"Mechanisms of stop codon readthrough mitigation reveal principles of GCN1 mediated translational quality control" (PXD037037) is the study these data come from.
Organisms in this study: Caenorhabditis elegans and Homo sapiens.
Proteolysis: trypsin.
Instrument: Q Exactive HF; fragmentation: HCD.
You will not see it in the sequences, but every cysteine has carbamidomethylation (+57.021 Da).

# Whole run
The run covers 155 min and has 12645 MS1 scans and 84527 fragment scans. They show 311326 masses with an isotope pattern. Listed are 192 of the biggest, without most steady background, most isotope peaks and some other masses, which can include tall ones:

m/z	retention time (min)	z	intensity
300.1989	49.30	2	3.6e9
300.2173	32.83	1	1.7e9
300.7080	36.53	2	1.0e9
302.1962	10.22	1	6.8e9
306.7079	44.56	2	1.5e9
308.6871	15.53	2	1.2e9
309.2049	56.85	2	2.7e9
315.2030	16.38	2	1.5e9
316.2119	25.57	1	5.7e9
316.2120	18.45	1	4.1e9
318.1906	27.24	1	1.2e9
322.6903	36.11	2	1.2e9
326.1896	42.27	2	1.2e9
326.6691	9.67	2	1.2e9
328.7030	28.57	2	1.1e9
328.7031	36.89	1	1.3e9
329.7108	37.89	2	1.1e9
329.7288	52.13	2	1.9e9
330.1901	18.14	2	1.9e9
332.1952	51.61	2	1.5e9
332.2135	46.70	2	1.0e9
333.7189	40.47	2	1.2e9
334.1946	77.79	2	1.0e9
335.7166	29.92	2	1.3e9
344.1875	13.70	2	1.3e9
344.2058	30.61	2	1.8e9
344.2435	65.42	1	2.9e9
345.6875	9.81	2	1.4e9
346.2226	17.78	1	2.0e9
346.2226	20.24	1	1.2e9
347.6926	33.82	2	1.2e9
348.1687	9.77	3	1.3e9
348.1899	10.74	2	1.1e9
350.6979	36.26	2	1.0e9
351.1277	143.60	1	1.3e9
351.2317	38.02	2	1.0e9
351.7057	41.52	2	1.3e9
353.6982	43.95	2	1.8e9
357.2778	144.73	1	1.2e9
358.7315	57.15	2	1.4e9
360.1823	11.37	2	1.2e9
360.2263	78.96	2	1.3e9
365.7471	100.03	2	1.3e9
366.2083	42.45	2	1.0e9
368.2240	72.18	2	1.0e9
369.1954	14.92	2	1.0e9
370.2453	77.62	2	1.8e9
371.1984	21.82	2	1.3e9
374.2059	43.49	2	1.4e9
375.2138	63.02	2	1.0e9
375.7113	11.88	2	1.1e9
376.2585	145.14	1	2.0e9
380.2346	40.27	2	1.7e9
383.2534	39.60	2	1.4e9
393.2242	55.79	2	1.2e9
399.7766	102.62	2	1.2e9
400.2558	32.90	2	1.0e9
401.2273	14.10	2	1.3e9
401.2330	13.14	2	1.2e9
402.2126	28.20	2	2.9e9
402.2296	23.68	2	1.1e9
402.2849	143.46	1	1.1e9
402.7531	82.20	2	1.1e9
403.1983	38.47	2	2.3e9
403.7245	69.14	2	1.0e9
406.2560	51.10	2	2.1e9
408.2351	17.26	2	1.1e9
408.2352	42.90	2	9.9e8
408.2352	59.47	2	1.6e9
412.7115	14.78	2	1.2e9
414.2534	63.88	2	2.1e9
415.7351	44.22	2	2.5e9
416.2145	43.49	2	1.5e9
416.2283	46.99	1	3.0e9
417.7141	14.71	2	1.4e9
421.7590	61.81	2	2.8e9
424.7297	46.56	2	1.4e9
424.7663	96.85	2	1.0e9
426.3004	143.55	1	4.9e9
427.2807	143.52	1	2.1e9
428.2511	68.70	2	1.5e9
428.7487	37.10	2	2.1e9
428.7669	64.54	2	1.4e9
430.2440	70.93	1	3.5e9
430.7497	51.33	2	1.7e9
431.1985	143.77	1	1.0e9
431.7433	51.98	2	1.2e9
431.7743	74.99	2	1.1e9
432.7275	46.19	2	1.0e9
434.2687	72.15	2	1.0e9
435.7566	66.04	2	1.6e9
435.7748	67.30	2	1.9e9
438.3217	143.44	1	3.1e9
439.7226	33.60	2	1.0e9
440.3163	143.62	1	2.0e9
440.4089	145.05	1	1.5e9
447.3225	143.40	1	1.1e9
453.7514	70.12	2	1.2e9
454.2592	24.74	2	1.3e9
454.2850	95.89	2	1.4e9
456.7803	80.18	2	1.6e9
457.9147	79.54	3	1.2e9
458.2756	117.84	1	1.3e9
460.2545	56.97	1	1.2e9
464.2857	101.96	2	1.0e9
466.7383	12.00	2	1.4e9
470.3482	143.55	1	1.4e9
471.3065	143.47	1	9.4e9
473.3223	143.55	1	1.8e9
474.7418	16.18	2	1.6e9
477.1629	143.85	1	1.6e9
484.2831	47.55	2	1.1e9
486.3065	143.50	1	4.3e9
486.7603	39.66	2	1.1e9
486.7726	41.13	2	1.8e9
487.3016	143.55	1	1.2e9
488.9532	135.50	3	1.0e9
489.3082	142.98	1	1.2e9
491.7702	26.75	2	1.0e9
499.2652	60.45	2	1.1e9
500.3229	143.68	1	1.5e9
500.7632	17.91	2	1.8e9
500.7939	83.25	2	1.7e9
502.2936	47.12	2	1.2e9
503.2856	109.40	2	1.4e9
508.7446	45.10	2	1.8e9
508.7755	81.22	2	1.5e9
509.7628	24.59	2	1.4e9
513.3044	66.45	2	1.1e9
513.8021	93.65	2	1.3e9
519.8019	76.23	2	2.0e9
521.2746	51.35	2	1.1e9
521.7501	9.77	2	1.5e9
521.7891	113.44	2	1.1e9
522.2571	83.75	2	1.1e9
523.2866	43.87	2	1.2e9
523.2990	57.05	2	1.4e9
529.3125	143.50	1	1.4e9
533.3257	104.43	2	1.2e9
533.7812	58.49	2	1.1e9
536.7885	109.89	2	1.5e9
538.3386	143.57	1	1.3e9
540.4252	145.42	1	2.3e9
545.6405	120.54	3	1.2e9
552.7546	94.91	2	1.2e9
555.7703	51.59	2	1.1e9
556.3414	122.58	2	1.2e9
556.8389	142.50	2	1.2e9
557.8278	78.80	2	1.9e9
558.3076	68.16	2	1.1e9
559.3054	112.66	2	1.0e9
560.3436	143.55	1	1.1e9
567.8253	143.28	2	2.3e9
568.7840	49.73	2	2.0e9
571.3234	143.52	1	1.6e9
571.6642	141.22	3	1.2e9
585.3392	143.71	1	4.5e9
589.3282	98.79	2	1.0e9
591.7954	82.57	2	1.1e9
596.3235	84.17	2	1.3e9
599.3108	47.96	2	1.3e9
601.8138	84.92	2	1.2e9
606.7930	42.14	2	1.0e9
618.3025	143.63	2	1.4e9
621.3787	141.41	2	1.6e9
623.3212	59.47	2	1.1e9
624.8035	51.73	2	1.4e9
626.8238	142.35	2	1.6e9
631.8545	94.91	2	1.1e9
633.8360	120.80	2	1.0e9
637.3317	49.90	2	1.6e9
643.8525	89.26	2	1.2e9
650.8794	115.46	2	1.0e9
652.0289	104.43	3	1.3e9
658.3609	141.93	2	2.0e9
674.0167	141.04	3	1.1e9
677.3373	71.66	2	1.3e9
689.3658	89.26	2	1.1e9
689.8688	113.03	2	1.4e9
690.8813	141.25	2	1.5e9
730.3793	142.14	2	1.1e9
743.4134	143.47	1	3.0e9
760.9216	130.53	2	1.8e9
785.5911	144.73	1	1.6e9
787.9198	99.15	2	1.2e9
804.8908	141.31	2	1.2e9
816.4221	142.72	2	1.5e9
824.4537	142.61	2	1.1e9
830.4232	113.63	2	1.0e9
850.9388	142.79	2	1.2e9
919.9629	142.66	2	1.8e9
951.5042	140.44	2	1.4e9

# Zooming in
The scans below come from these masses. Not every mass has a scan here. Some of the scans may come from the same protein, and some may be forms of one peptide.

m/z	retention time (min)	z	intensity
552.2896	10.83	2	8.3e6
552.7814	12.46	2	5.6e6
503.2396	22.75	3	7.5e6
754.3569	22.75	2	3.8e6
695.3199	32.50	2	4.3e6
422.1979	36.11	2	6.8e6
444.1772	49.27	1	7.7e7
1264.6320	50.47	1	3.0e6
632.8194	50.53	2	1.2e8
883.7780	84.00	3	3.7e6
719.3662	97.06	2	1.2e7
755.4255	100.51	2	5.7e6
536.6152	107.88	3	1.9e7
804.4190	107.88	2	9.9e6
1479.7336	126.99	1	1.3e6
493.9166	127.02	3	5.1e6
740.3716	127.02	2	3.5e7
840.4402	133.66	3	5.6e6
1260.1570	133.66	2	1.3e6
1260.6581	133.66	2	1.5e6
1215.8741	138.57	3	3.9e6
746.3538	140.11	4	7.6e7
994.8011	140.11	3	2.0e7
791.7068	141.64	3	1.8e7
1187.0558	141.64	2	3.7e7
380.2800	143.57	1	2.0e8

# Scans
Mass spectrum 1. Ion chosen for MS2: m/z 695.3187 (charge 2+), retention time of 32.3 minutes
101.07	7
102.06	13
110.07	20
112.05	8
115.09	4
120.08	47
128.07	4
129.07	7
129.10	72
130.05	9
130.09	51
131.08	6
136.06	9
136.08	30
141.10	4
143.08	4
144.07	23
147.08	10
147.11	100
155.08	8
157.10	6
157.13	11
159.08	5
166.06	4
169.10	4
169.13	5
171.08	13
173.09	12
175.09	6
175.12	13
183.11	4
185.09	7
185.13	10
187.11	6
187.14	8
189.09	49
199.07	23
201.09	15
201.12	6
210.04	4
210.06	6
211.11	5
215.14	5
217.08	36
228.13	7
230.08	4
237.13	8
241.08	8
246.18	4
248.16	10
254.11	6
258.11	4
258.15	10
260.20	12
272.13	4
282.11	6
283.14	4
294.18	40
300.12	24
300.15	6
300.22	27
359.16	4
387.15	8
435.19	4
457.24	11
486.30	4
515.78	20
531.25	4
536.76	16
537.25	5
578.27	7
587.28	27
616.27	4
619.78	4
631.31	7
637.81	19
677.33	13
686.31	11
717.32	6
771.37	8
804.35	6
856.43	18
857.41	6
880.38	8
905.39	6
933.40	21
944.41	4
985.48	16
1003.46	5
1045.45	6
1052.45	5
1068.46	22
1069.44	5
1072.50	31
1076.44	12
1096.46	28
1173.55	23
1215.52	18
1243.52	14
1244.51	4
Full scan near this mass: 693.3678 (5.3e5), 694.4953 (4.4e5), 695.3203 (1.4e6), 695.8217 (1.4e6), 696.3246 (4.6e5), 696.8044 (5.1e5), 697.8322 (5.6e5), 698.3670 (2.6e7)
Explained peaks:
- y(1) +K, 147.11
- y(2) +F, 294.18
- y(3) +Y, 457.24
- y(6) +NRE, 856.43
- y(7) +E, 985.48
- y(8) +S, 1072.50
- y(8)(2+), 536.76
- y(9) +T, 1173.55
- y(9)(2+), 587.28
- y(10)(2+) +T, 637.81
- b(2) +DT, 217.08
- b(7), 804.35
- b(8) +E, 933.40
- b(9) +Y, 1096.46
- b(10) +F, 1243.52
- y(1)-H2O, 129.10
- y(1)-NH3, 130.09
- y(9)-H2O(2+), 578.27
- b(2)-H2O, 199.07
- b(3)-H2O, 300.12
- b(4)-H2O, 387.15
- a(2), 189.09
- a(9), 1068.46
- p-H2O(2+), 686.31
- Imm-E, 102.06
- Imm-F, 120.08
- Imm-Y, 136.08
Match: DTTSENREYFK, secure, 99%
From: Intermediate filament protein ifa-2 (mua-6, O02365) (or a close relative)

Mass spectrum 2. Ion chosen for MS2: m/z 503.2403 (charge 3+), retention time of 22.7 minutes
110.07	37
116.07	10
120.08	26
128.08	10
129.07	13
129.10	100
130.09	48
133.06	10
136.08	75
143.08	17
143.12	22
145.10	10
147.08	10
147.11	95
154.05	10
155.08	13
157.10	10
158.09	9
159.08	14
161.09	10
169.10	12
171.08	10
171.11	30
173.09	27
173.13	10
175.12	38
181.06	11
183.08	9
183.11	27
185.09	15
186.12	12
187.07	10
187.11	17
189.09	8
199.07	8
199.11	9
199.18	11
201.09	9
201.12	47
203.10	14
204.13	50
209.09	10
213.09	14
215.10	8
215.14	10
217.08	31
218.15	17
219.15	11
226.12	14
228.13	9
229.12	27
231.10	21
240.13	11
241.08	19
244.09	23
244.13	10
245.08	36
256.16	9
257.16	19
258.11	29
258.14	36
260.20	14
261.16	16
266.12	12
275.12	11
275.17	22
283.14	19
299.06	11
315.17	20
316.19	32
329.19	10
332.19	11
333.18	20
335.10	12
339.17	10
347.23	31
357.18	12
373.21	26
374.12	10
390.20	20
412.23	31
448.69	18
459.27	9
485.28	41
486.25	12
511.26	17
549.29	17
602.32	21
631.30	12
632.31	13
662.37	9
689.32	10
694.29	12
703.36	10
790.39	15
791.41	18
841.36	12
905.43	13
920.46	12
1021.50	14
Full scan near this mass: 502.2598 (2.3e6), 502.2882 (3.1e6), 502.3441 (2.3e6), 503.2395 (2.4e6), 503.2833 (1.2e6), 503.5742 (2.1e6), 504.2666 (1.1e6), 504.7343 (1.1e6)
Explained peaks:
- y(1) +K, 147.11
- y(2) +Q, 275.17
- y(3) +H, 412.23
- y(4) +H, 549.29
- y(5) +L, 662.37
- y(6) +E, 791.41
- y(7) +E, 920.46
- y(8) +T, 1021.50
- y(8)(2+), 511.26
- b(2) +LD, 229.12
- y(1)-H2O, 129.10
- y(1)-NH3, 130.09
- y(2)-H2O, 257.16
- y(2)-NH3, 258.14
- y(10)-H2O(2+), 631.30
- a(2), 201.12
- int. DEE, 374.12
- Imm-H, 110.07
Match: LDEETEELHHQK, secure, 99%
From: HTH cro/C1-type domain-containing protein (mbf-1, Q9XTV4)

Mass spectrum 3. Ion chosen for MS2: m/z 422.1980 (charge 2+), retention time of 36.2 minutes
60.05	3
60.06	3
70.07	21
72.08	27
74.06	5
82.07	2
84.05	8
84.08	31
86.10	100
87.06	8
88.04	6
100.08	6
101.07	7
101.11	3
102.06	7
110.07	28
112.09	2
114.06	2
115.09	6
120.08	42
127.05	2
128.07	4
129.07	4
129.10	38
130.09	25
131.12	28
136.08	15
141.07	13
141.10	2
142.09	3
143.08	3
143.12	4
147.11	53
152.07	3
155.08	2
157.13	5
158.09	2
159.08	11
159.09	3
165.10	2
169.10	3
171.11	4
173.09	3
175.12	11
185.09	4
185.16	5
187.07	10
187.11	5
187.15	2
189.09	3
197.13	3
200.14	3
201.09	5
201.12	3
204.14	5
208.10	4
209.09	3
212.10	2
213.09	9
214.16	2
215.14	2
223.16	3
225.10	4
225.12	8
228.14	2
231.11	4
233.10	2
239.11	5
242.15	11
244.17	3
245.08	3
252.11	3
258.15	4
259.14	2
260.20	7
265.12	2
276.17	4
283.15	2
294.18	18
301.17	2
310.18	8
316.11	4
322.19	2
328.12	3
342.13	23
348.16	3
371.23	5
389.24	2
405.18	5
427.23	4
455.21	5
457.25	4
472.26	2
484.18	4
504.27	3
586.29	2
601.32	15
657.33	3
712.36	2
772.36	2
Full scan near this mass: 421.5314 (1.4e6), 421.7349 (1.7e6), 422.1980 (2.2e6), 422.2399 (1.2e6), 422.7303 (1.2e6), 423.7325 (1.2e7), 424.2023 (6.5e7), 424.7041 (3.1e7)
Explained peaks:
- y(1) +K, 147.11
- y(2) +Y, 310.18
- y(3) +F, 457.25
- y(4) +E, 586.29
- y(5) +A, 657.33
- y(6) +D, 772.36
- b(2) +AD, 187.07
- y(1)-H2O, 129.10
- y(1)-NH3, 130.09
- a(2), 159.08
- int. DAE, 316.11
- int. AEF, 348.16
- Imm-E-H2O, 84.05
- Imm-K-NH3, 84.08
- Imm-D, 88.04
- Imm-K, 101.11
- Imm-E, 102.06
- Imm-F, 120.08
- Imm-Y, 136.08
Match: ADAEFYK, probable, 95%
From: Erlin (erl-1, A3QMC6)

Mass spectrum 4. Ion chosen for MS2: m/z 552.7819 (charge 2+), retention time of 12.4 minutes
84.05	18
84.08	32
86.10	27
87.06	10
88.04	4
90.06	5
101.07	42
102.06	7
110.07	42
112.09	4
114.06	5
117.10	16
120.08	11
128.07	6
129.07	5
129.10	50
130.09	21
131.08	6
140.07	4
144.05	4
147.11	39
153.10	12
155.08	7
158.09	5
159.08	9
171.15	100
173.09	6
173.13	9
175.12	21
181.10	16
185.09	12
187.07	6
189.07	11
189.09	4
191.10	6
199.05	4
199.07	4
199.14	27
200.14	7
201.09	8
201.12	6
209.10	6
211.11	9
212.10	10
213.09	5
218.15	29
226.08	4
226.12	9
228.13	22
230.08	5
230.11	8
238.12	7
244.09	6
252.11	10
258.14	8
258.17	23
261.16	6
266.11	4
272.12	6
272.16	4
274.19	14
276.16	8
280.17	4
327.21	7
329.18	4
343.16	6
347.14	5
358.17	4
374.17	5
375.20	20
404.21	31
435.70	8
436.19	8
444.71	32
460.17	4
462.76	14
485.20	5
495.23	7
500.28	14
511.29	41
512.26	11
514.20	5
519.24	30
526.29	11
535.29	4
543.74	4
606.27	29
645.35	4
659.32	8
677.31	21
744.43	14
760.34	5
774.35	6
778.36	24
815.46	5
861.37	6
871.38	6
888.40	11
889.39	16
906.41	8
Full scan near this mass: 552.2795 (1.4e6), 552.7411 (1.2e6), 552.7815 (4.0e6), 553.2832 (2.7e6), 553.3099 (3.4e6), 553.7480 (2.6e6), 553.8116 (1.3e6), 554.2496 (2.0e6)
Explained peaks:
- y(1) +K, 147.11
- y(2) +A, 218.15
- y(4) +GE, 404.21
- y(5) +N[Deamidated], 519.24
- y(6) +S, 606.27
- y(7) +A, 677.31
- y(8) +T, 778.36
- y(9) +Q, 906.41
- b(2) +VV, 199.14
- b(3) +Q, 327.21
- y(1)-H2O, 129.10
- y(1)-NH3, 130.09
- y(2)-H2O, 200.14
- y(2)-NH3, 201.12
- y(3)-H2O, 329.18
- y(9)-H2O, 888.40
- y(9)-NH3, 889.39
- y(9)-H2O(2+), 444.71
- a(2), 171.15
- Imm-E-H2O, 84.05
- Imm-K-NH3, 84.08
- Imm-Q, 101.07
- Imm-E, 102.06
Match: VVQTASN[Deamidated]GEAK, secure, 99%
From: Uncharacterized protein ZK632.9 (ZK632.9, P34654)

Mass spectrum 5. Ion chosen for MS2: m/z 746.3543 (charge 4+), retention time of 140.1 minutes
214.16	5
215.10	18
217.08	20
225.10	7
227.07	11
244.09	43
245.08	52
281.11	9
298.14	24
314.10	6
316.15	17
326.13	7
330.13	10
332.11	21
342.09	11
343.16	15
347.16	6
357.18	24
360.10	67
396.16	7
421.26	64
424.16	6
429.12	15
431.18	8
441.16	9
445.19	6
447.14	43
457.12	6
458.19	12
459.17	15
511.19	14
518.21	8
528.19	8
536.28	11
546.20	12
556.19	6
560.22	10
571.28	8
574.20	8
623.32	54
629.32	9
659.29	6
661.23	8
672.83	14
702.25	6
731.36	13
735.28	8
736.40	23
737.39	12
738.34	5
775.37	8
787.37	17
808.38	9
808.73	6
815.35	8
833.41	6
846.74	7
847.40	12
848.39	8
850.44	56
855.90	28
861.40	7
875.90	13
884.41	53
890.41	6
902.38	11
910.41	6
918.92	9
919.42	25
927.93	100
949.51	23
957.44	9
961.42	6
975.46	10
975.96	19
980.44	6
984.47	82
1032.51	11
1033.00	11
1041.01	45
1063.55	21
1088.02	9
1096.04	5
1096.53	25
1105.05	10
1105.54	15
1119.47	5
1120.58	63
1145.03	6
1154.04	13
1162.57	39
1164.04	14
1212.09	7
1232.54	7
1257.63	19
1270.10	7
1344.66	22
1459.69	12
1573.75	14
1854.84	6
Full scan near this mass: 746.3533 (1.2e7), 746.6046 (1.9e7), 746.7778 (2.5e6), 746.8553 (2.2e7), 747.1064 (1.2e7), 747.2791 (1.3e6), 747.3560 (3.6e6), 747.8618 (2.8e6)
Explained peaks:
- y(3) +FVR, 421.26
- y(4) +D, 536.28
- y(5) +S, 623.32
- y(6) +I, 736.40
- y(7) +N, 850.44
- y(8) +V, 949.51
- y(9) +N, 1063.55
- y(10) +G, 1120.58
- y(11) +H, 1257.63
- y(11)(2+), 629.32
- y(12) +S, 1344.66
- y(12)(2+), 672.83
- y(13) +D, 1459.69
- y(14) +N, 1573.75
- y(14)(2+), 787.37
- y(15)(2+) +H, 855.90
- y(16)(2+) +G, 884.41
- y(17) +S, 1854.84
- y(17)(2+), 927.93
- y(18)(2+) +L, 984.47
- y(19)(2+) +L, 1041.01
- y(20)(2+) +Q, 1105.05
- y(21)(2+) +D, 1162.57
- y(21)(3+), 775.37
- y(22)(2+) +V, 1212.09
- y(23)(3+) +D, 846.74
- b(3) +LSD, 316.15
- b(4) +E, 445.19
- b(5) +D, 560.22
- b(6) +V, 659.29
- b(8) +DQ, 902.38
- y(7)-NH3, 833.41
- y(16)-NH3(2+), 875.90
- y(17)-H2O(2+), 918.92
- y(17)-NH3(2+), 919.42
- y(18)-H2O(2+), 975.46
- y(18)-NH3(2+), 975.96
- y(19)-NH3(2+), 1032.51
- y(20)-H2O(2+), 1096.04
- y(20)-NH3(2+), 1096.53
- y(21)-NH3(2+), 1154.04
- b(3)-H2O, 298.14
- int. DV, 215.10
- int. DE-CO, 217.08
- int. SH, 225.10
- int. DE-H2O, 227.07
- int. DQ, 244.09
- int. DE, 245.08
- int. SDE-H2O, 314.10
- int. DVD, 330.13
- int. SDE, 332.11
- int. DED-H2O, 342.09
- int. VDQ, 343.16
- int. DQL, 357.18
- int. DED, 360.10
- int. SGHN, 396.16
- int. GHND, 424.16
- int. SDED, 447.14
- int. DVDQ, 458.19
- int. DEDV, 459.17
- y(20)(2+) 13C, 1105.54
Match: LSDEDVDQLLSGHNDSHGNVNISDFVR, secure, 99%
From: Myosin-2 essential light chain (mlc-5, Q9XVI9)

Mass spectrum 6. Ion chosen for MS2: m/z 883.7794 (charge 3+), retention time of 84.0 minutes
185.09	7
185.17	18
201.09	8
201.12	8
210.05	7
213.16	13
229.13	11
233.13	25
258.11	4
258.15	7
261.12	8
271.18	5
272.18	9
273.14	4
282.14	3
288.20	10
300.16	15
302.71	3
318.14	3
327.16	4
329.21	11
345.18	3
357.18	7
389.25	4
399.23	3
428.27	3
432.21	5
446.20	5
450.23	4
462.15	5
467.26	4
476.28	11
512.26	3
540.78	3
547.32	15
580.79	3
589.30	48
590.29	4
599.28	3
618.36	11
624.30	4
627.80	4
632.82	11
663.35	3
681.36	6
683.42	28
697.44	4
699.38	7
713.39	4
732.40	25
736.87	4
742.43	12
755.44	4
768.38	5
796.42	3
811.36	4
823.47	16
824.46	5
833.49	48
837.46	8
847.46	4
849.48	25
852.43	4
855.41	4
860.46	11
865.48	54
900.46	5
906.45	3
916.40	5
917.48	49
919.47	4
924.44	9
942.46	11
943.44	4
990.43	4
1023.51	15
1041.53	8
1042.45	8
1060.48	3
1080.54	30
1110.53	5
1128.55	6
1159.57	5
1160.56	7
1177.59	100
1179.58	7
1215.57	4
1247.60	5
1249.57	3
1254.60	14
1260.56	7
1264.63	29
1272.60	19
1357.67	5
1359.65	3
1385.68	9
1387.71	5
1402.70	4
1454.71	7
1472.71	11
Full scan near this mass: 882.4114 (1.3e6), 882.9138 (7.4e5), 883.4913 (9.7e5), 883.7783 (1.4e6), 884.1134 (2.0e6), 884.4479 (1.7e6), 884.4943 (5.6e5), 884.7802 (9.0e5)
Explained peaks:
- y(2) +IR, 288.20
- y(3) +T, 389.25
- y(4) +S, 476.28
- y(5) +A, 547.32
- y(6) +A, 618.36
- y(7) +N, 732.40
- y(8) +Q, 860.46
- y(9) +G, 917.48
- y(10) +Y, 1080.54
- y(10)(2+), 540.78
- y(11) +P, 1177.59
- y(11)(2+), 589.30
- y(12) +S, 1264.63
- y(12)(2+), 632.82
- b(2) +IV, 213.16
- b(6), 681.36
- b(7) +S, 768.38
- b(8) +S, 855.41
- b(9) +S, 942.46
- b(10) +V, 1041.53
- b(11) +S, 1128.55
- b(12) +S, 1215.57
- b(13) +G, 1272.60
- b(14) +L, 1385.68
- b(15) +S, 1472.71
- b(15)(2+), 736.87
- y(2)-NH3, 271.18
- y(9)-NH3, 900.46
- y(9)-H2O(2+), 450.23
- y(11)-H2O, 1159.57
- y(11)-NH3, 1160.56
- y(11)-NH3(2+), 580.79
- y(12)-NH3, 1247.60
- y(12)-NH3(2+), 624.30
- b(6)-H2O, 663.35
- b(9)-H2O, 924.44
- b(10)-H2O, 1023.51
- b(10)-H2O(2+), 512.26
- b(11)-H2O, 1110.53
- b(12)-H2O(2+), 599.28
- b(13)-H2O, 1254.60
- b(13)-H2O(2+), 627.80
- b(15)-H2O, 1454.71
- a(2), 185.17
- int. SP, 185.09
- int. VT, 201.12
- int. PY-CO, 233.13
- int. SGL, 258.15
- int. PY, 261.12
- int. PYG, 318.14
- int. SSGL, 345.18
- int. PYGQ, 446.20
Match: IVTETHSSSVSSGLSPYGQNAASTIR, secure, 99%
From: Intermediate filament protein ifa-2 (mua-6, O02365)

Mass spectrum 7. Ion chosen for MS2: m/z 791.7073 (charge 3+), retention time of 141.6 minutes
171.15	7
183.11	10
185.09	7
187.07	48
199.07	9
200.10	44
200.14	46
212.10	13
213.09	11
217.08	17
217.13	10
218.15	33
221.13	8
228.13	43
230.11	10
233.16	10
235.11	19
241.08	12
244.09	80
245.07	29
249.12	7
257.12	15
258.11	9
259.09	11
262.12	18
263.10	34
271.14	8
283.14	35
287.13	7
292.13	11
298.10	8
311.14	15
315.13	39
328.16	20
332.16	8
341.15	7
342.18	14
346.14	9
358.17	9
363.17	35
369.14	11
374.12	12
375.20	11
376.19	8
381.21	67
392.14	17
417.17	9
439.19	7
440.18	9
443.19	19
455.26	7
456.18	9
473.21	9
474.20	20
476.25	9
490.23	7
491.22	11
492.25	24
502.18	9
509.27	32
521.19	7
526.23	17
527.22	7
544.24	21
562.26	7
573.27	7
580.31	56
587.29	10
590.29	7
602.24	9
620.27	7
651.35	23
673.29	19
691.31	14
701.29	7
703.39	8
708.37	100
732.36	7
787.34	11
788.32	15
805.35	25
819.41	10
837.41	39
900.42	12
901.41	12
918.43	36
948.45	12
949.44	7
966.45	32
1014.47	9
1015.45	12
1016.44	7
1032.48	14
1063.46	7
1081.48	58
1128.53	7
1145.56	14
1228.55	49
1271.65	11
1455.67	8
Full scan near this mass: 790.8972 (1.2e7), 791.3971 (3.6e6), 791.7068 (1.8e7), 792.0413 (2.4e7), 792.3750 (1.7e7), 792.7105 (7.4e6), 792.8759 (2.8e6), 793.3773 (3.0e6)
Explained peaks:
- y(2) +AK, 218.15
- y(3) +Y, 381.21
- y(4) +Q, 509.27
- y(5) +A, 580.31
- y(6) +A, 651.35
- y(7) +G, 708.37
- y(8) +E, 837.41
- y(9) +E, 966.45
- y(10) +D, 1081.48
- y(11) +F, 1228.55
- y(13) +NI, 1455.67
- b(2) +DA, 187.07
- b(3) +G, 244.09
- b(4) +A, 315.13
- b(5) +Q, 443.19
- b(6) +T, 544.24
- b(7) +F, 691.31
- b(8) +N, 805.35
- b(9) +I, 918.43
- b(10) +N, 1032.48
- b(11) +I, 1145.56
- y(2)-H2O, 200.14
- y(4)-NH3, 492.25
- y(9)-H2O, 948.45
- y(9)-NH3, 949.44
- y(10)-H2O, 1063.46
- b(6)-H2O, 526.23
- b(7)-H2O, 673.29
- b(8)-H2O, 787.34
- b(8)-NH3, 788.32
- b(9)-H2O, 900.42
- b(9)-NH3, 901.41
- b(10)-H2O, 1014.47
- b(10)-NH3, 1015.45
- b(11)-NH3, 1128.53
- a(4), 287.13
- int. AQ, 200.10
- int. QT-H2O, 212.10
- int. TF-CO, 221.13
- int. NI, 228.13
- int. QT, 230.11
- int. YA, 235.11
- int. EE-H2O, 241.08
- int. TF, 249.12
- int. GAQ, 257.12
- int. EGA, 258.11
- int. EE, 259.09
- int. FN, 262.12
- int. FD, 263.10
- int. AAQ, 271.14
- int. QY, 292.13
- int. AGAQ, 328.16
- int. NIN, 342.18
- int. GAQT, 358.17
- int. TFN, 363.17
- int. DEE, 374.12
- int. FNI, 375.20
- int. IFD, 376.19
- int. FDE, 392.14
- int. NINI, 455.26
- int. TFNI, 476.25
- int. NIFD, 490.23
- int. FDEE, 521.19
Match: DAGAQTFNINIFDEEGAAQYAK, secure, 99%
From: Translocon-associated protein subunit delta (trap-4, Q9U238)

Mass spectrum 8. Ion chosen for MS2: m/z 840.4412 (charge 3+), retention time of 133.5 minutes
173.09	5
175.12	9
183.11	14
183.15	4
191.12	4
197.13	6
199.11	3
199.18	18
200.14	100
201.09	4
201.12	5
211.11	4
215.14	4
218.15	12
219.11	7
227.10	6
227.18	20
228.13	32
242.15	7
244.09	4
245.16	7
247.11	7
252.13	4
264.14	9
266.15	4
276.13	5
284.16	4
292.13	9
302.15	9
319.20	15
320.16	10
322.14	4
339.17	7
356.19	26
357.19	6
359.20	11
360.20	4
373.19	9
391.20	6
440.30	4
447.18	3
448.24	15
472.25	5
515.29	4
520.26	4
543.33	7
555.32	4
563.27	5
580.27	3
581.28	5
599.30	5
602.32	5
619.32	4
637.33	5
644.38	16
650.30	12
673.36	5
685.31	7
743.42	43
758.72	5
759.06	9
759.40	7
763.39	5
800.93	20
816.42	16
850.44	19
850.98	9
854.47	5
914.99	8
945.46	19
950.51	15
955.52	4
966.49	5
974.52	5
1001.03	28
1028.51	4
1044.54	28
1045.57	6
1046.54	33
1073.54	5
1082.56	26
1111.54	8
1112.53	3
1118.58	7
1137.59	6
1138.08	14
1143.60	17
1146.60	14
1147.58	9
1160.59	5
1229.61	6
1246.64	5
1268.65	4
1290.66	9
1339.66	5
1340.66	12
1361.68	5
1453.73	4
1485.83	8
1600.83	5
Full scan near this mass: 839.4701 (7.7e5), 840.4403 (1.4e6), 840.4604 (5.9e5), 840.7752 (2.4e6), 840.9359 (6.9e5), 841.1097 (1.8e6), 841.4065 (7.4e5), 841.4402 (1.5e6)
Explained peaks:
- y(2) +AK, 218.15
- y(3) +T, 319.20
- y(4) +E, 448.24
- y(5) +D, 563.27
- y(6) +S, 650.30
- y(7) +I, 763.39
- y(10) +PVS, 1046.54
- y(14), 1485.83
- y(14)(2+), 743.42
- y(15)(2+) +N[Deamidated], 800.93
- y(17)(2+) +EV, 914.99
- y(18)(2+) +A, 950.51
- y(19)(2+) +T, 1001.03
- y(20)(2+) +Y, 1082.56
- y(21)(2+) +Q, 1146.60
- b(2) +NI, 228.13
- b(3) +Q, 356.19
- y(2)-NH3, 201.12
- y(21)-H2O(2+), 1137.59
- y(21)-NH3(2+), 1138.08
- b(2)-NH3, 211.11
- b(3)-NH3, 339.17
- a(2), 200.14
- int. TA, 173.09
- int. PV, 197.13
- int. LI-CO, 199.18
- int. AE, 201.09
- int. LI, 227.18
- int. IQ, 242.15
- int. QY-CO, 264.14
- int. PVS-H2O, 266.15
- int. PVS, 284.16
- int. QY, 292.13
- int. GRLI, 440.30
Match: NIQYTAEVN[Deamidated]GRLIPVSISDETAK, secure, 99%
From: Translocon-associated protein subunit delta (trap-4, Q9U238)

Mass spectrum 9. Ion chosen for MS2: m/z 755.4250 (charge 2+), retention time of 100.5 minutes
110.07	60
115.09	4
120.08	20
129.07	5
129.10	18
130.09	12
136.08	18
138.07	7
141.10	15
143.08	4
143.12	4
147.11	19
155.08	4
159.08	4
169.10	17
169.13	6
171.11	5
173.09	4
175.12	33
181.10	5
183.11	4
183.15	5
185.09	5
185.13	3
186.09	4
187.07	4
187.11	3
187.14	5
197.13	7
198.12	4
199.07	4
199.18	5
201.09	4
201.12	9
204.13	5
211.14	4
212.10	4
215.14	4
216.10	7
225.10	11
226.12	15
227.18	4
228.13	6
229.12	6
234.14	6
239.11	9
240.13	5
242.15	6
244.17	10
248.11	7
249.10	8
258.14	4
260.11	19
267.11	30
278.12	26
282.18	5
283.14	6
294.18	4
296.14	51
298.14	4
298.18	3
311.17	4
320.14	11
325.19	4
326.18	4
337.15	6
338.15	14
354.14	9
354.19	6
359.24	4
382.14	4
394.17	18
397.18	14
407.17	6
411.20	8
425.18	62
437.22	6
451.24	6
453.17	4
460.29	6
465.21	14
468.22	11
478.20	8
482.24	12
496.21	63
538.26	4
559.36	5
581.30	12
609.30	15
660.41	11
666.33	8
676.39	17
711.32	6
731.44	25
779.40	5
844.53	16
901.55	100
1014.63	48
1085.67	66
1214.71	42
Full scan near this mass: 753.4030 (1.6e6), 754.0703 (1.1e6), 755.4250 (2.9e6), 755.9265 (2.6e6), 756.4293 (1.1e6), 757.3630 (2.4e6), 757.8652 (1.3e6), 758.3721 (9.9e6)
Explained peaks:
- y(1) +R, 175.12
- y(3) +AL, 359.24
- y(4) +T, 460.29
- y(5) +V, 559.36
- y(6) +T, 660.41
- y(7) +A, 731.44
- y(8) +L, 844.53
- y(9) +G, 901.55
- y(10) +I, 1014.63
- y(11) +A, 1085.67
- y(12) +E, 1214.71
- y(13)(2+) +H, 676.39
- b(2) +AS, 159.08
- b(3) +H, 296.14
- b(4) +E, 425.18
- b(5) +A, 496.21
- b(6) +I, 609.30
- b(7) +G, 666.33
- b(8) +L, 779.40
- b(3)-H2O, 278.12
- b(4)-H2O, 407.17
- b(5)-H2O, 478.20
- a(4), 397.18
- a(6), 581.30
- int. IG-CO, 143.12
- int. AT-H2O, 155.08
- int. IG, 171.11
- int. AT, 173.09
- int. TV-H2O, 183.11
- int. AI, 185.13
- int. EA, 201.09
- int. TV, 201.12
- int. SH, 225.10
- int. HE-CO, 239.11
- int. AIG, 242.15
- int. HE-H2O, 249.10
- int. HE, 267.11
- int. HEA-H2O, 320.14
- int. HEA, 338.15
- Imm-H, 110.07
Match: ASHEAIGLATVTALR, secure, 99%
From: Fructose-bisphosphate aldolase 2 (aldo-2, P46563)

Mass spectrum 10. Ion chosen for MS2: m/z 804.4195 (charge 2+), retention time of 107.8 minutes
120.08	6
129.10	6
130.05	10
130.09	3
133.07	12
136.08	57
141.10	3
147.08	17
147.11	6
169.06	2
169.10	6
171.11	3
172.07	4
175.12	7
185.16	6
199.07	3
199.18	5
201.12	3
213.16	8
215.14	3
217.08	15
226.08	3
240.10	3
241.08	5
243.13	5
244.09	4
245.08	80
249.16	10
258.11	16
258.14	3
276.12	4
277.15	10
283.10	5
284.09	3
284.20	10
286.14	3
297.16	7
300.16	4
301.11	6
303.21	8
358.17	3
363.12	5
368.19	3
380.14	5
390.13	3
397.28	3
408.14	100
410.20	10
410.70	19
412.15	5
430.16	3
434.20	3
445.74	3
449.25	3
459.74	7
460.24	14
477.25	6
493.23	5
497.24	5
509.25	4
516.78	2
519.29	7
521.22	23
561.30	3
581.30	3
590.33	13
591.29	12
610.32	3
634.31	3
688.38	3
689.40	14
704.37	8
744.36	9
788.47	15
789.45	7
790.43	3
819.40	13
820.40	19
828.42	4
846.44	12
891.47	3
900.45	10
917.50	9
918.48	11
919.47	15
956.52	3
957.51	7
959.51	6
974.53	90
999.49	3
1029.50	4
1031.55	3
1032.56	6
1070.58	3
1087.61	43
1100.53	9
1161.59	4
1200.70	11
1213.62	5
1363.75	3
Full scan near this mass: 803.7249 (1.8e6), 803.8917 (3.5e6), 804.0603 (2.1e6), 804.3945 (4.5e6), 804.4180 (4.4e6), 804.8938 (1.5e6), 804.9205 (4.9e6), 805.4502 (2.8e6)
Explained peaks:
- y(1) +K, 147.11
- y(2) +R, 303.21
- y(4) +SE, 519.29
- y(5) +A, 590.33
- y(6) +V, 689.40
- y(7) +V, 788.47
- y(8) +E, 917.50
- y(9) +G, 974.53
- y(10) +I, 1087.61
- y(11) +L, 1200.70
- y(12) +Y, 1363.75
- b(2) +DE, 245.08
- b(3) +Y, 408.14
- b(4) +L, 521.22
- b(5) +I, 634.31
- y(1)-H2O, 129.10
- y(1)-NH3, 130.09
- y(9)-H2O, 956.52
- y(9)-NH3, 957.51
- y(10)-NH3, 1070.58
- b(3)-H2O, 390.13
- a(2), 217.08
- a(3), 380.14
- int. IG, 171.11
- int. YL-CO, 249.16
- int. VAS, 258.14
- int. YL, 277.15
- int. LIG, 284.20
- int. GEV, 286.14
- int. IGE, 300.16
- Imm-Y, 136.08
Match: DEYLIGEVVASERK, secure, 99%
From: Cytochrome b5 (cytb-5.1, Q93315)

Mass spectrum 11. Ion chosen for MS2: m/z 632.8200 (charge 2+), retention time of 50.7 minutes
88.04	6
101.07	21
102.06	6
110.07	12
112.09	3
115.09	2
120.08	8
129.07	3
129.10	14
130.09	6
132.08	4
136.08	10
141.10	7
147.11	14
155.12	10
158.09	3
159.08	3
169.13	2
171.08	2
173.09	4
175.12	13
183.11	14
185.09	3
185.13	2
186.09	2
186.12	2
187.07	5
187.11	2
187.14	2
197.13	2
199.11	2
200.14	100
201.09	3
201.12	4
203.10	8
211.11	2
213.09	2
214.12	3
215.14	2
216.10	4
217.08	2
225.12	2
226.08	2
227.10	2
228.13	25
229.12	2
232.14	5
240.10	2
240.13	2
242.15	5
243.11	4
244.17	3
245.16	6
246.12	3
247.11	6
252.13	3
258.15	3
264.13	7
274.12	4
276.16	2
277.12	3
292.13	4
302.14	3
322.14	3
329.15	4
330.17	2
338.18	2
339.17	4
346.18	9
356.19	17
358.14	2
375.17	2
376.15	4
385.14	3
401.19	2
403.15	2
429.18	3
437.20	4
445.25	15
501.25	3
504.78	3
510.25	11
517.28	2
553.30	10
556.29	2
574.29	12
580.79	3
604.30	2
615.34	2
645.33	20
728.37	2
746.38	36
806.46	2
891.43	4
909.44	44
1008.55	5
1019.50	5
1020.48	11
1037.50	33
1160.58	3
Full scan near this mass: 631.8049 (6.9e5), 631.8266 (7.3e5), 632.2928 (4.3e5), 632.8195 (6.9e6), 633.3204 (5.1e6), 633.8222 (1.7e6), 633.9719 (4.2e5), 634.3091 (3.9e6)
Explained peaks:
- y(1) +R, 175.12
- y(2) +G, 232.14
- y(3) +N, 346.18
- y(4) +V, 445.25
- y(5) +E, 574.29
- y(6) +A, 645.33
- y(7) +T, 746.38
- y(8) +Y, 909.44
- y(9) +Q, 1037.50
- b(2) +NI, 228.13
- b(3) +Q, 356.19
- y(1)-NH3, 158.09
- y(3)-NH3, 329.15
- y(5)-H2O, 556.29
- y(7)-H2O, 728.37
- y(8)-H2O, 891.43
- y(9)-H2O, 1019.50
- y(9)-NH3, 1020.48
- y(9)-H2O(2+), 510.25
- b(2)-NH3, 211.11
- b(3)-H2O, 338.18
- b(3)-NH3, 339.17
- b(4)-H2O, 501.25
- a(2), 200.14
- int. TA, 173.09
- int. VN-CO, 186.12
- int. AE, 201.09
- int. EV-CO, 201.12
- int. VN, 214.12
- int. EV, 229.12
- int. IQ, 242.15
- int. QY-CO, 264.13
- int. QY, 292.13
- int. TAE, 302.14
- Imm-Q, 101.07
- Imm-E, 102.06
- Imm-R-NH3, 112.09
- Imm-Y, 136.08
Match: NIQYTAEVNGR, secure, 99%
From: Translocon-associated protein subunit delta (trap-4, Q9U238)

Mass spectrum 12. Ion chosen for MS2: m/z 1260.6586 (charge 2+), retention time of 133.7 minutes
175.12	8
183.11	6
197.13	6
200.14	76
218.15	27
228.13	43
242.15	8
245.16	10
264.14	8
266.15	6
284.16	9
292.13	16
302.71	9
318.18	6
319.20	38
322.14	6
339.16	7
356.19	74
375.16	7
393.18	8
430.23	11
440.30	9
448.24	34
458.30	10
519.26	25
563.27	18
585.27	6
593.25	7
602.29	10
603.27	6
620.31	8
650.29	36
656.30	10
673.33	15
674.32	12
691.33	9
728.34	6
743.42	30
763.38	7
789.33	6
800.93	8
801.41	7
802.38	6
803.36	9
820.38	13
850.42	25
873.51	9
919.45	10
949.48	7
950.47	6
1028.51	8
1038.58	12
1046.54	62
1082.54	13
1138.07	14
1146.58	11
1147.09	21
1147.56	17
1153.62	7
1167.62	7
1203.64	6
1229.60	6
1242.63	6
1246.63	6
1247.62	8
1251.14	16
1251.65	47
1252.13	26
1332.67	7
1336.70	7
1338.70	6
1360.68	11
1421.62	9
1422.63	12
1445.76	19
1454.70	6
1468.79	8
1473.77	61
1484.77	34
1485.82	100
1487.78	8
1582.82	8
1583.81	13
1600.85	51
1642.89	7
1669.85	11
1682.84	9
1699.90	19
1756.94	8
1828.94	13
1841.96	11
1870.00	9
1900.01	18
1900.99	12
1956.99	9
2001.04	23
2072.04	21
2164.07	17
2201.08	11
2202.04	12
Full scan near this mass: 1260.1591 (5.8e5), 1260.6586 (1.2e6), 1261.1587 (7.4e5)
Explained peaks:
- y(2) +AK, 218.15
- y(3) +T, 319.20
- y(4) +E, 448.24
- y(5) +D, 563.27
- y(6) +S, 650.29
- y(7) +I, 763.38
- y(8) +S, 850.42
- y(9) +V, 949.48
- y(10) +P, 1046.54
- y(14), 1485.82
- y(14)(2+), 743.42
- y(15) +N[Deamidated], 1600.85
- y(15)(2+), 800.93
- y(16) +V, 1699.90
- y(17) +E, 1828.94
- y(18) +A, 1900.01
- y(19) +T, 2001.04
- y(20) +Y, 2164.07
- y(20)(2+), 1082.54
- y(21)(2+) +Q, 1146.58
- b(2) +NI, 228.13
- b(3) +Q, 356.19
- b(4) +Y, 519.26
- b(5) +T, 620.31
- b(6) +A, 691.33
- b(7) +E, 820.38
- b(8) +V, 919.45
- b(11) +N[Deamidated]GR, 1247.62
- b(12) +L, 1360.68
- b(13) +I, 1473.77
- b(16) +PVS, 1756.94
- b(17) +I, 1870.00
- b(19) +SD, 2072.04
- b(20) +E, 2201.08
- y(4)-H2O, 430.23
- y(10)-H2O, 1028.51
- y(14)-NH3, 1468.79
- y(15)-H2O, 1582.82
- y(15)-NH3, 1583.81
- y(21)-NH3(2+), 1138.07
- b(3)-NH3, 339.16
- b(5)-H2O, 602.29
- b(5)-NH3, 603.27
- b(6)-H2O, 673.33
- b(6)-NH3, 674.32
- b(7)-H2O, 802.38
- b(7)-NH3, 803.36
- b(11)-H2O, 1229.60
- a(2), 200.14
- p-H2O(2+), 1251.14
- p-NH3(2+), 1251.65
- int. PV, 197.13
- int. IQ, 242.15
- int. QY-CO, 264.14
- int. PVS-H2O, 266.15
- int. PVS, 284.16
- int. QY, 292.13
- int. QYT-H2O, 375.16
- int. QYT, 393.18
- int. GRLI, 440.30
- y(21)(2+) 13C, 1147.09
Match: NIQYTAEVN[Deamidated]GRLIPVSISDETAK selected as M+1, probable, 90%
From: Translocon-associated protein subunit delta (trap-4, Q9U238)

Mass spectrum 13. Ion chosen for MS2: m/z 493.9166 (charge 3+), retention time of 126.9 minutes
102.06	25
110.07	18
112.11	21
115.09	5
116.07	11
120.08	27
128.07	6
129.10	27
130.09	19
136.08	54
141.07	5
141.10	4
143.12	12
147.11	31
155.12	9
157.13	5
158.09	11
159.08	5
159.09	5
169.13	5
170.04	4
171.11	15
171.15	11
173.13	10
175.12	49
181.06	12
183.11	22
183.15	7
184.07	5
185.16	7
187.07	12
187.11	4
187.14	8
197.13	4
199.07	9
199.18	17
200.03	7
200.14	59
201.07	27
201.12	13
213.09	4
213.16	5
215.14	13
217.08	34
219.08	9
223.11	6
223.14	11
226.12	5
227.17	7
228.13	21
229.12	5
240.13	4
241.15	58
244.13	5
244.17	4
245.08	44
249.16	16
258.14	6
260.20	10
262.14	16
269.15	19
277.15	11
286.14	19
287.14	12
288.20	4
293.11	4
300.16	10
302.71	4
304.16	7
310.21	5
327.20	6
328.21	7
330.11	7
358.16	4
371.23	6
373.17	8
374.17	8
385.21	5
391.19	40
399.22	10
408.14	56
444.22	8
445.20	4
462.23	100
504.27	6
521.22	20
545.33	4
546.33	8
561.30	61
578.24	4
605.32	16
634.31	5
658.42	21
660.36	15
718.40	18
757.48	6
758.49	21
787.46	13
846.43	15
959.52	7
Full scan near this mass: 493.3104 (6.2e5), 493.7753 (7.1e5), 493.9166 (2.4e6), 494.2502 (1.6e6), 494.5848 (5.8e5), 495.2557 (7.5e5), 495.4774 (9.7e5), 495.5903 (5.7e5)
Relative to scan 10, the neutral mass is about 128.10 Da lighter. Shared peaks include that scan's b(2), b(3), b(4) and b(5). Moved by the same mass: that scan's y(2) to 175.12 (y(1) here), y(4) to 391.19 (y(3) here), y(5) to 462.23 (y(4) here), y(6) to 561.30 (y(5) here), y(7) to 660.36 (y(6) here).
Explained peaks:
- y(1) +R, 175.12
- y(2) +E, 304.16
- y(3) +S, 391.19
- y(4) +A, 462.23
- y(5) +V, 561.30
- y(6) +V, 660.36
- y(8) +GE, 846.43
- y(9) +I, 959.52
- b(2) +DE, 245.08
- b(3) +Y, 408.14
- b(4) +L, 521.22
- b(5) +I, 634.31
- y(1)-NH3, 158.09
- y(2)-NH3, 287.14
- y(3)-NH3, 374.17
- y(4)-H2O, 444.22
- y(4)-NH3, 445.20
- y(4)-NH3(2+), 223.11
- a(2), 217.08
- int. VAS-H2O, 240.13
- int. VAS, 258.14
- int. GEV, 286.14
- int. IGE, 300.16
- int. GEVV, 385.21
- int. IGEV, 399.22
- Imm-E, 102.06
- Imm-Y, 136.08
Match: DEYLIGEVVASER, secure, 99%
From: Cytochrome b5 (cytb-5.1, Q93315)

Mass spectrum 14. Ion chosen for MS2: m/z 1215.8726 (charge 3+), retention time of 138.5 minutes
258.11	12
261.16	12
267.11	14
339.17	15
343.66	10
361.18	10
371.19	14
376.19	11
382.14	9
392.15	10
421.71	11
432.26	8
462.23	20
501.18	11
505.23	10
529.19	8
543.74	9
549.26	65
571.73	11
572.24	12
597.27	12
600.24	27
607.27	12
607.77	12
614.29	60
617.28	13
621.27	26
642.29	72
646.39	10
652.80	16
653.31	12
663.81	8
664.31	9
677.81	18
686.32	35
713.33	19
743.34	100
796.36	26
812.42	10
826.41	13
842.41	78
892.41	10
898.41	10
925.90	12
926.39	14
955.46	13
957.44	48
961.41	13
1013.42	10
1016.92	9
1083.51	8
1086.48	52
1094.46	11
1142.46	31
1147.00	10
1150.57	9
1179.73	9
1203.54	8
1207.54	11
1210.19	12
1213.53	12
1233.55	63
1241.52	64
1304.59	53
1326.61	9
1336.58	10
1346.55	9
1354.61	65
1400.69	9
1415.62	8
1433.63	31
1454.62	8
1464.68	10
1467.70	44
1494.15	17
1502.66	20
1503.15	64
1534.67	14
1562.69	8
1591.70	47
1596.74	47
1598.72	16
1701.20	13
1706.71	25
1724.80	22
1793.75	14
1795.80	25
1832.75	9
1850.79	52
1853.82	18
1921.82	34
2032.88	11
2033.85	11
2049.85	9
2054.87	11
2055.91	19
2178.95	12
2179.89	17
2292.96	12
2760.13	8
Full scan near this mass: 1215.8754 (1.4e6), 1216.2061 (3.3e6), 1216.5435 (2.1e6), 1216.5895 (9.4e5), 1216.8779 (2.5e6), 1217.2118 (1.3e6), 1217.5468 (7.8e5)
Explained peaks:
- y(3) +DAR, 361.18
- y(4) +T, 462.23
- y(5) +S, 549.26
- y(6) +H, 686.32
- y(6)(2+), 343.66
- y(7) +G, 743.34
- y(8) +V, 842.41
- y(8)(2+), 421.71
- y(9) +D, 957.44
- y(10) +E, 1086.48
- y(10)(2+), 543.74
- y(11) +F, 1233.55
- y(11)(2+), 617.28
- y(12) +A, 1304.59
- y(12)(2+), 652.80
- y(13) +E, 1433.63
- y(14) +T, 1534.67
- y(15) +G, 1591.70
- y(16) +D, 1706.71
- y(17) +S, 1793.75
- y(18) +G, 1850.79
- y(19) +A, 1921.82
- y(19)(2+), 961.41
- y(29)(2+), 1502.66
- b(2) +FL, 261.16
- b(3) +D, 376.19
- b(4) +E, 505.23
- b(5) +H, 642.29
- b(7) +PG, 796.36
- b(9) +GC, 1013.42
- b(10) +E, 1142.46
- b(10)(2+), 571.73
- b(11) +V, 1241.52
- b(11)(2+), 621.27
- b(12) +L, 1354.61
- b(12)(2+), 677.81
- b(13) +L, 1467.70
- b(14) +E, 1596.74
- b(15) +Q, 1724.80
- y(13)-H2O, 1415.62
- y(20)-NH3(2+), 1016.92
- y(29)-NH3(2+), 1494.15
- y(30)-NH3(2+), 1562.69
- a(5), 614.29
- a(11), 1213.53
- a(12), 1326.61
- p-NH3(3+), 1210.19
- int. EQ, 258.11
- int. EH, 267.11
- int. LEQ, 371.19
- int. DEH, 382.14
- int. FED, 392.15
- int. PGGCE, 501.18
- int. PGGCEV, 600.24
Match: FLDEHPGGCEVLLEQAGSDGTEAFEDVGHSTDAR, secure, 99%
From: Cytochrome b5 (cytb-5.1, Q93315)

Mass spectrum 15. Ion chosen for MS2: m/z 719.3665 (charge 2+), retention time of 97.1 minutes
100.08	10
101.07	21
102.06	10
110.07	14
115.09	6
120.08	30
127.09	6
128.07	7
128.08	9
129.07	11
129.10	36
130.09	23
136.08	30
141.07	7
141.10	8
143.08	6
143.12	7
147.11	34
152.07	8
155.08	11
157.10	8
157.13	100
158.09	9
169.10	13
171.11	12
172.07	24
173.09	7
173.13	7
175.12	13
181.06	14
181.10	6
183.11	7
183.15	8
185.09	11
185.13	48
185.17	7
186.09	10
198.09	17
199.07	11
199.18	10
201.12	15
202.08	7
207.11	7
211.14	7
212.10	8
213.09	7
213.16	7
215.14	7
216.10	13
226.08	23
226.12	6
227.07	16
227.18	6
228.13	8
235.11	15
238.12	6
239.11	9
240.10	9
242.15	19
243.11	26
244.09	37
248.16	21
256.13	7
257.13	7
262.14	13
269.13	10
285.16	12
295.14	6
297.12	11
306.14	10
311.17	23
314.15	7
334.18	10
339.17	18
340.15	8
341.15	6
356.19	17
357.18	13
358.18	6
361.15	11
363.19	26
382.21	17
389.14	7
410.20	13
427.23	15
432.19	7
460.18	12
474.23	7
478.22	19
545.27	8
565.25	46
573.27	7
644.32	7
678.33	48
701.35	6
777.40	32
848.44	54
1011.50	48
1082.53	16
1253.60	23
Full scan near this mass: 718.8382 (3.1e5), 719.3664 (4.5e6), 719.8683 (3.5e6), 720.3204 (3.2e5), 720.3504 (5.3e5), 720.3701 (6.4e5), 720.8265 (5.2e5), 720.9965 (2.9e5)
Explained peaks:
- y(1) +K, 147.11
- y(2) +D, 262.14
- y(3) +T, 363.19
- y(4) +D, 478.22
- y(5) +S, 565.25
- y(6) +L, 678.33
- y(7) +V, 777.40
- y(8) +A, 848.44
- y(9) +Y, 1011.50
- y(10) +A, 1082.53
- y(12) +GN, 1253.60
- b(2) +AL, 185.13
- b(3) +G, 242.15
- b(4) +N, 356.19
- b(5) +A, 427.23
- y(1)-H2O, 129.10
- y(1)-NH3, 130.09
- b(4)-NH3, 339.17
- b(5)-NH3, 410.20
- b(6)-NH3, 573.27
- a(2), 157.13
- int. LG-CO, 143.12
- int. NA-CO, 158.09
- int. LG, 171.11
- int. GN, 172.07
- int. LS-CO, 173.13
- int. LS-H2O, 183.11
- int. VL-CO, 185.17
- int. NA, 186.09
- int. LS, 201.12
- int. AY-CO, 207.11
- int. VL, 213.16
- int. AY, 235.11
- int. GNA, 243.11
- int. LGN, 285.16
- int. AYA, 306.14
- int. YAV, 334.18
- Imm-Y, 136.08
Match: ALGNAYAVLSDTDK, secure, 99%
From: DnaJ homolog subfamily B member 1 (dnj-1, Q17438)

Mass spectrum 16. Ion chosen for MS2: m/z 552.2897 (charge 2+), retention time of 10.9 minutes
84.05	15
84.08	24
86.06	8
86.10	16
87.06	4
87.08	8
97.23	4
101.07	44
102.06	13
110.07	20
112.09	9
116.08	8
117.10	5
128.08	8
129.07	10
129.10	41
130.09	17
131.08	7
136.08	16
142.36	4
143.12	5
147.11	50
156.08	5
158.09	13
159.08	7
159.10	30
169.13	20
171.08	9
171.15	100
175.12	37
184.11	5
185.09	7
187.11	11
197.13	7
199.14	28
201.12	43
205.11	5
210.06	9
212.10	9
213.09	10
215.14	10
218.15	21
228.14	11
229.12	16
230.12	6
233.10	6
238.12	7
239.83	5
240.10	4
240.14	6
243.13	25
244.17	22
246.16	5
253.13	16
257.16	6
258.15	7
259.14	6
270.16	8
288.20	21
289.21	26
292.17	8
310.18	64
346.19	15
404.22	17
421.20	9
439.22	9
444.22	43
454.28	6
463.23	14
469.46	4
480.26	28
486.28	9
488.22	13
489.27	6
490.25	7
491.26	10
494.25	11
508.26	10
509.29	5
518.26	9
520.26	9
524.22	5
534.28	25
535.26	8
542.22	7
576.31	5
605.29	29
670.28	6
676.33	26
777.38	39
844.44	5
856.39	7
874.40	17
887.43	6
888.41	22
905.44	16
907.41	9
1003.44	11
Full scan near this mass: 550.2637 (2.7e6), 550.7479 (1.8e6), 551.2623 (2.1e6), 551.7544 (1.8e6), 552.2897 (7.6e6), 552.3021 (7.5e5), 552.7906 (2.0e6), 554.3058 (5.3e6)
Relative to scan 4, this peptide measures about 0.98 Da lighter. The peaks in common include that scan's b(2), y(1), y(2) and y(4). Shifted by that mass: that scan's y(5) to 518.26, y(6) to 605.29, y(7) to 676.33, y(8) to 777.38, y(9) to 905.44.
Explained peaks:
- y(1) +K, 147.11
- y(2) +A, 218.15
- y(4) +GE, 404.22
- y(5) +N, 518.26
- y(6) +S, 605.29
- y(7) +A, 676.33
- y(8) +T, 777.38
- y(9) +Q, 905.44
- b(2) +VV, 199.14
- y(1)-H2O, 129.10
- y(1)-NH3, 130.09
- y(2)-NH3, 201.12
- y(9)-H2O, 887.43
- y(9)-NH3, 888.41
- y(9)-H2O(2+), 444.22
- y(10)-NH3(2+), 494.25
- b(3)-NH3, 310.18
- a(2), 171.15
- Imm-E-H2O, 84.05
- Imm-K-NH3, 84.08
- Imm-N, 87.06
- Imm-Q, 101.07
- Imm-E, 102.06
Match: VVQTASNGEAK, secure, 99%
From: Uncharacterized protein ZK632.9 (ZK632.9, P34654)

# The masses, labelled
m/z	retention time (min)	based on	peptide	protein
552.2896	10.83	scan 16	VVQTASNGEAK	ZK632.9
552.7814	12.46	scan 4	VVQTASN[Deamidated]GEAK	ZK632.9
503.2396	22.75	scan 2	LDEETEELHHQK	mbf-1
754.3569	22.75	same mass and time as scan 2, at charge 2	LDEETEELHHQK	mbf-1
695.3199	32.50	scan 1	DTTSENREYFK	mua-6 (or a close relative)
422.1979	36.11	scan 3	ADAEFYK	erl-1
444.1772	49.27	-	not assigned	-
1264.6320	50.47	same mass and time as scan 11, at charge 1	NIQYTAEVNGR	trap-4
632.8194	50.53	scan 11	NIQYTAEVNGR	trap-4
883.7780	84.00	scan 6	IVTETHSSSVSSGLSPYGQNAASTIR	mua-6
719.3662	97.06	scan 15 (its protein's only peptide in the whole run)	ALGNAYAVLSDTDK	dnj-1 (rests on one peptide)
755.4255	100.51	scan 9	ASHEAIGLATVTALR	aldo-2
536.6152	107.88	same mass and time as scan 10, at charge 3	DEYLIGEVVASERK	cytb-5.1
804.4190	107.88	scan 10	DEYLIGEVVASERK	cytb-5.1
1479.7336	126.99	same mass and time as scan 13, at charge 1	DEYLIGEVVASER	cytb-5.1
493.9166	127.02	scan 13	DEYLIGEVVASER	cytb-5.1
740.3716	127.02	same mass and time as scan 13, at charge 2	DEYLIGEVVASER	cytb-5.1
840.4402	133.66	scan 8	NIQYTAEVN[Deamidated]GRLIPVSISDETAK	trap-4
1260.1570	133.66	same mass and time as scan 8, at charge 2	NIQYTAEVN[Deamidated]GRLIPVSISDETAK	trap-4
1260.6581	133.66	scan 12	NIQYTAEVN[Deamidated]GRLIPVSISDETAK selected as M+1	trap-4
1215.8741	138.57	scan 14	FLDEHPGGCEVLLEQAGSDGTEAFEDVGHSTDAR	cytb-5.1
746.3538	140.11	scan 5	LSDEDVDQLLSGHNDSHGNVNISDFVR	mlc-5
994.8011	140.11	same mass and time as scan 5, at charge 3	LSDEDVDQLLSGHNDSHGNVNISDFVR	mlc-5
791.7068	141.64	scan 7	DAGAQTFNINIFDEEGAAQYAK	trap-4
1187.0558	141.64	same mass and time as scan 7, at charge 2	DAGAQTFNINIFDEEGAAQYAK	trap-4
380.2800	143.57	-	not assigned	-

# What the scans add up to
- Scans 1 and 6: 2 peptides of Intermediate filament protein ifa-2 (mua-6, O02365). These scans cover residues 40-65 and 265-275 of its 581 residues. 1 of the peptides could also come from a close relative.
- Scans 7, 8, 11 and 12: 3 peptides of Translocon-associated protein subunit delta (trap-4, Q9U238). These scans cover residues 56-78 and 89-110 of its 159 residues.
- Scans 10, 13 and 14: 3 peptides of Cytochrome b5 (cytb-5.1, Q93315). These scans cover residues 35-68 and 72-85 of its 134 residues.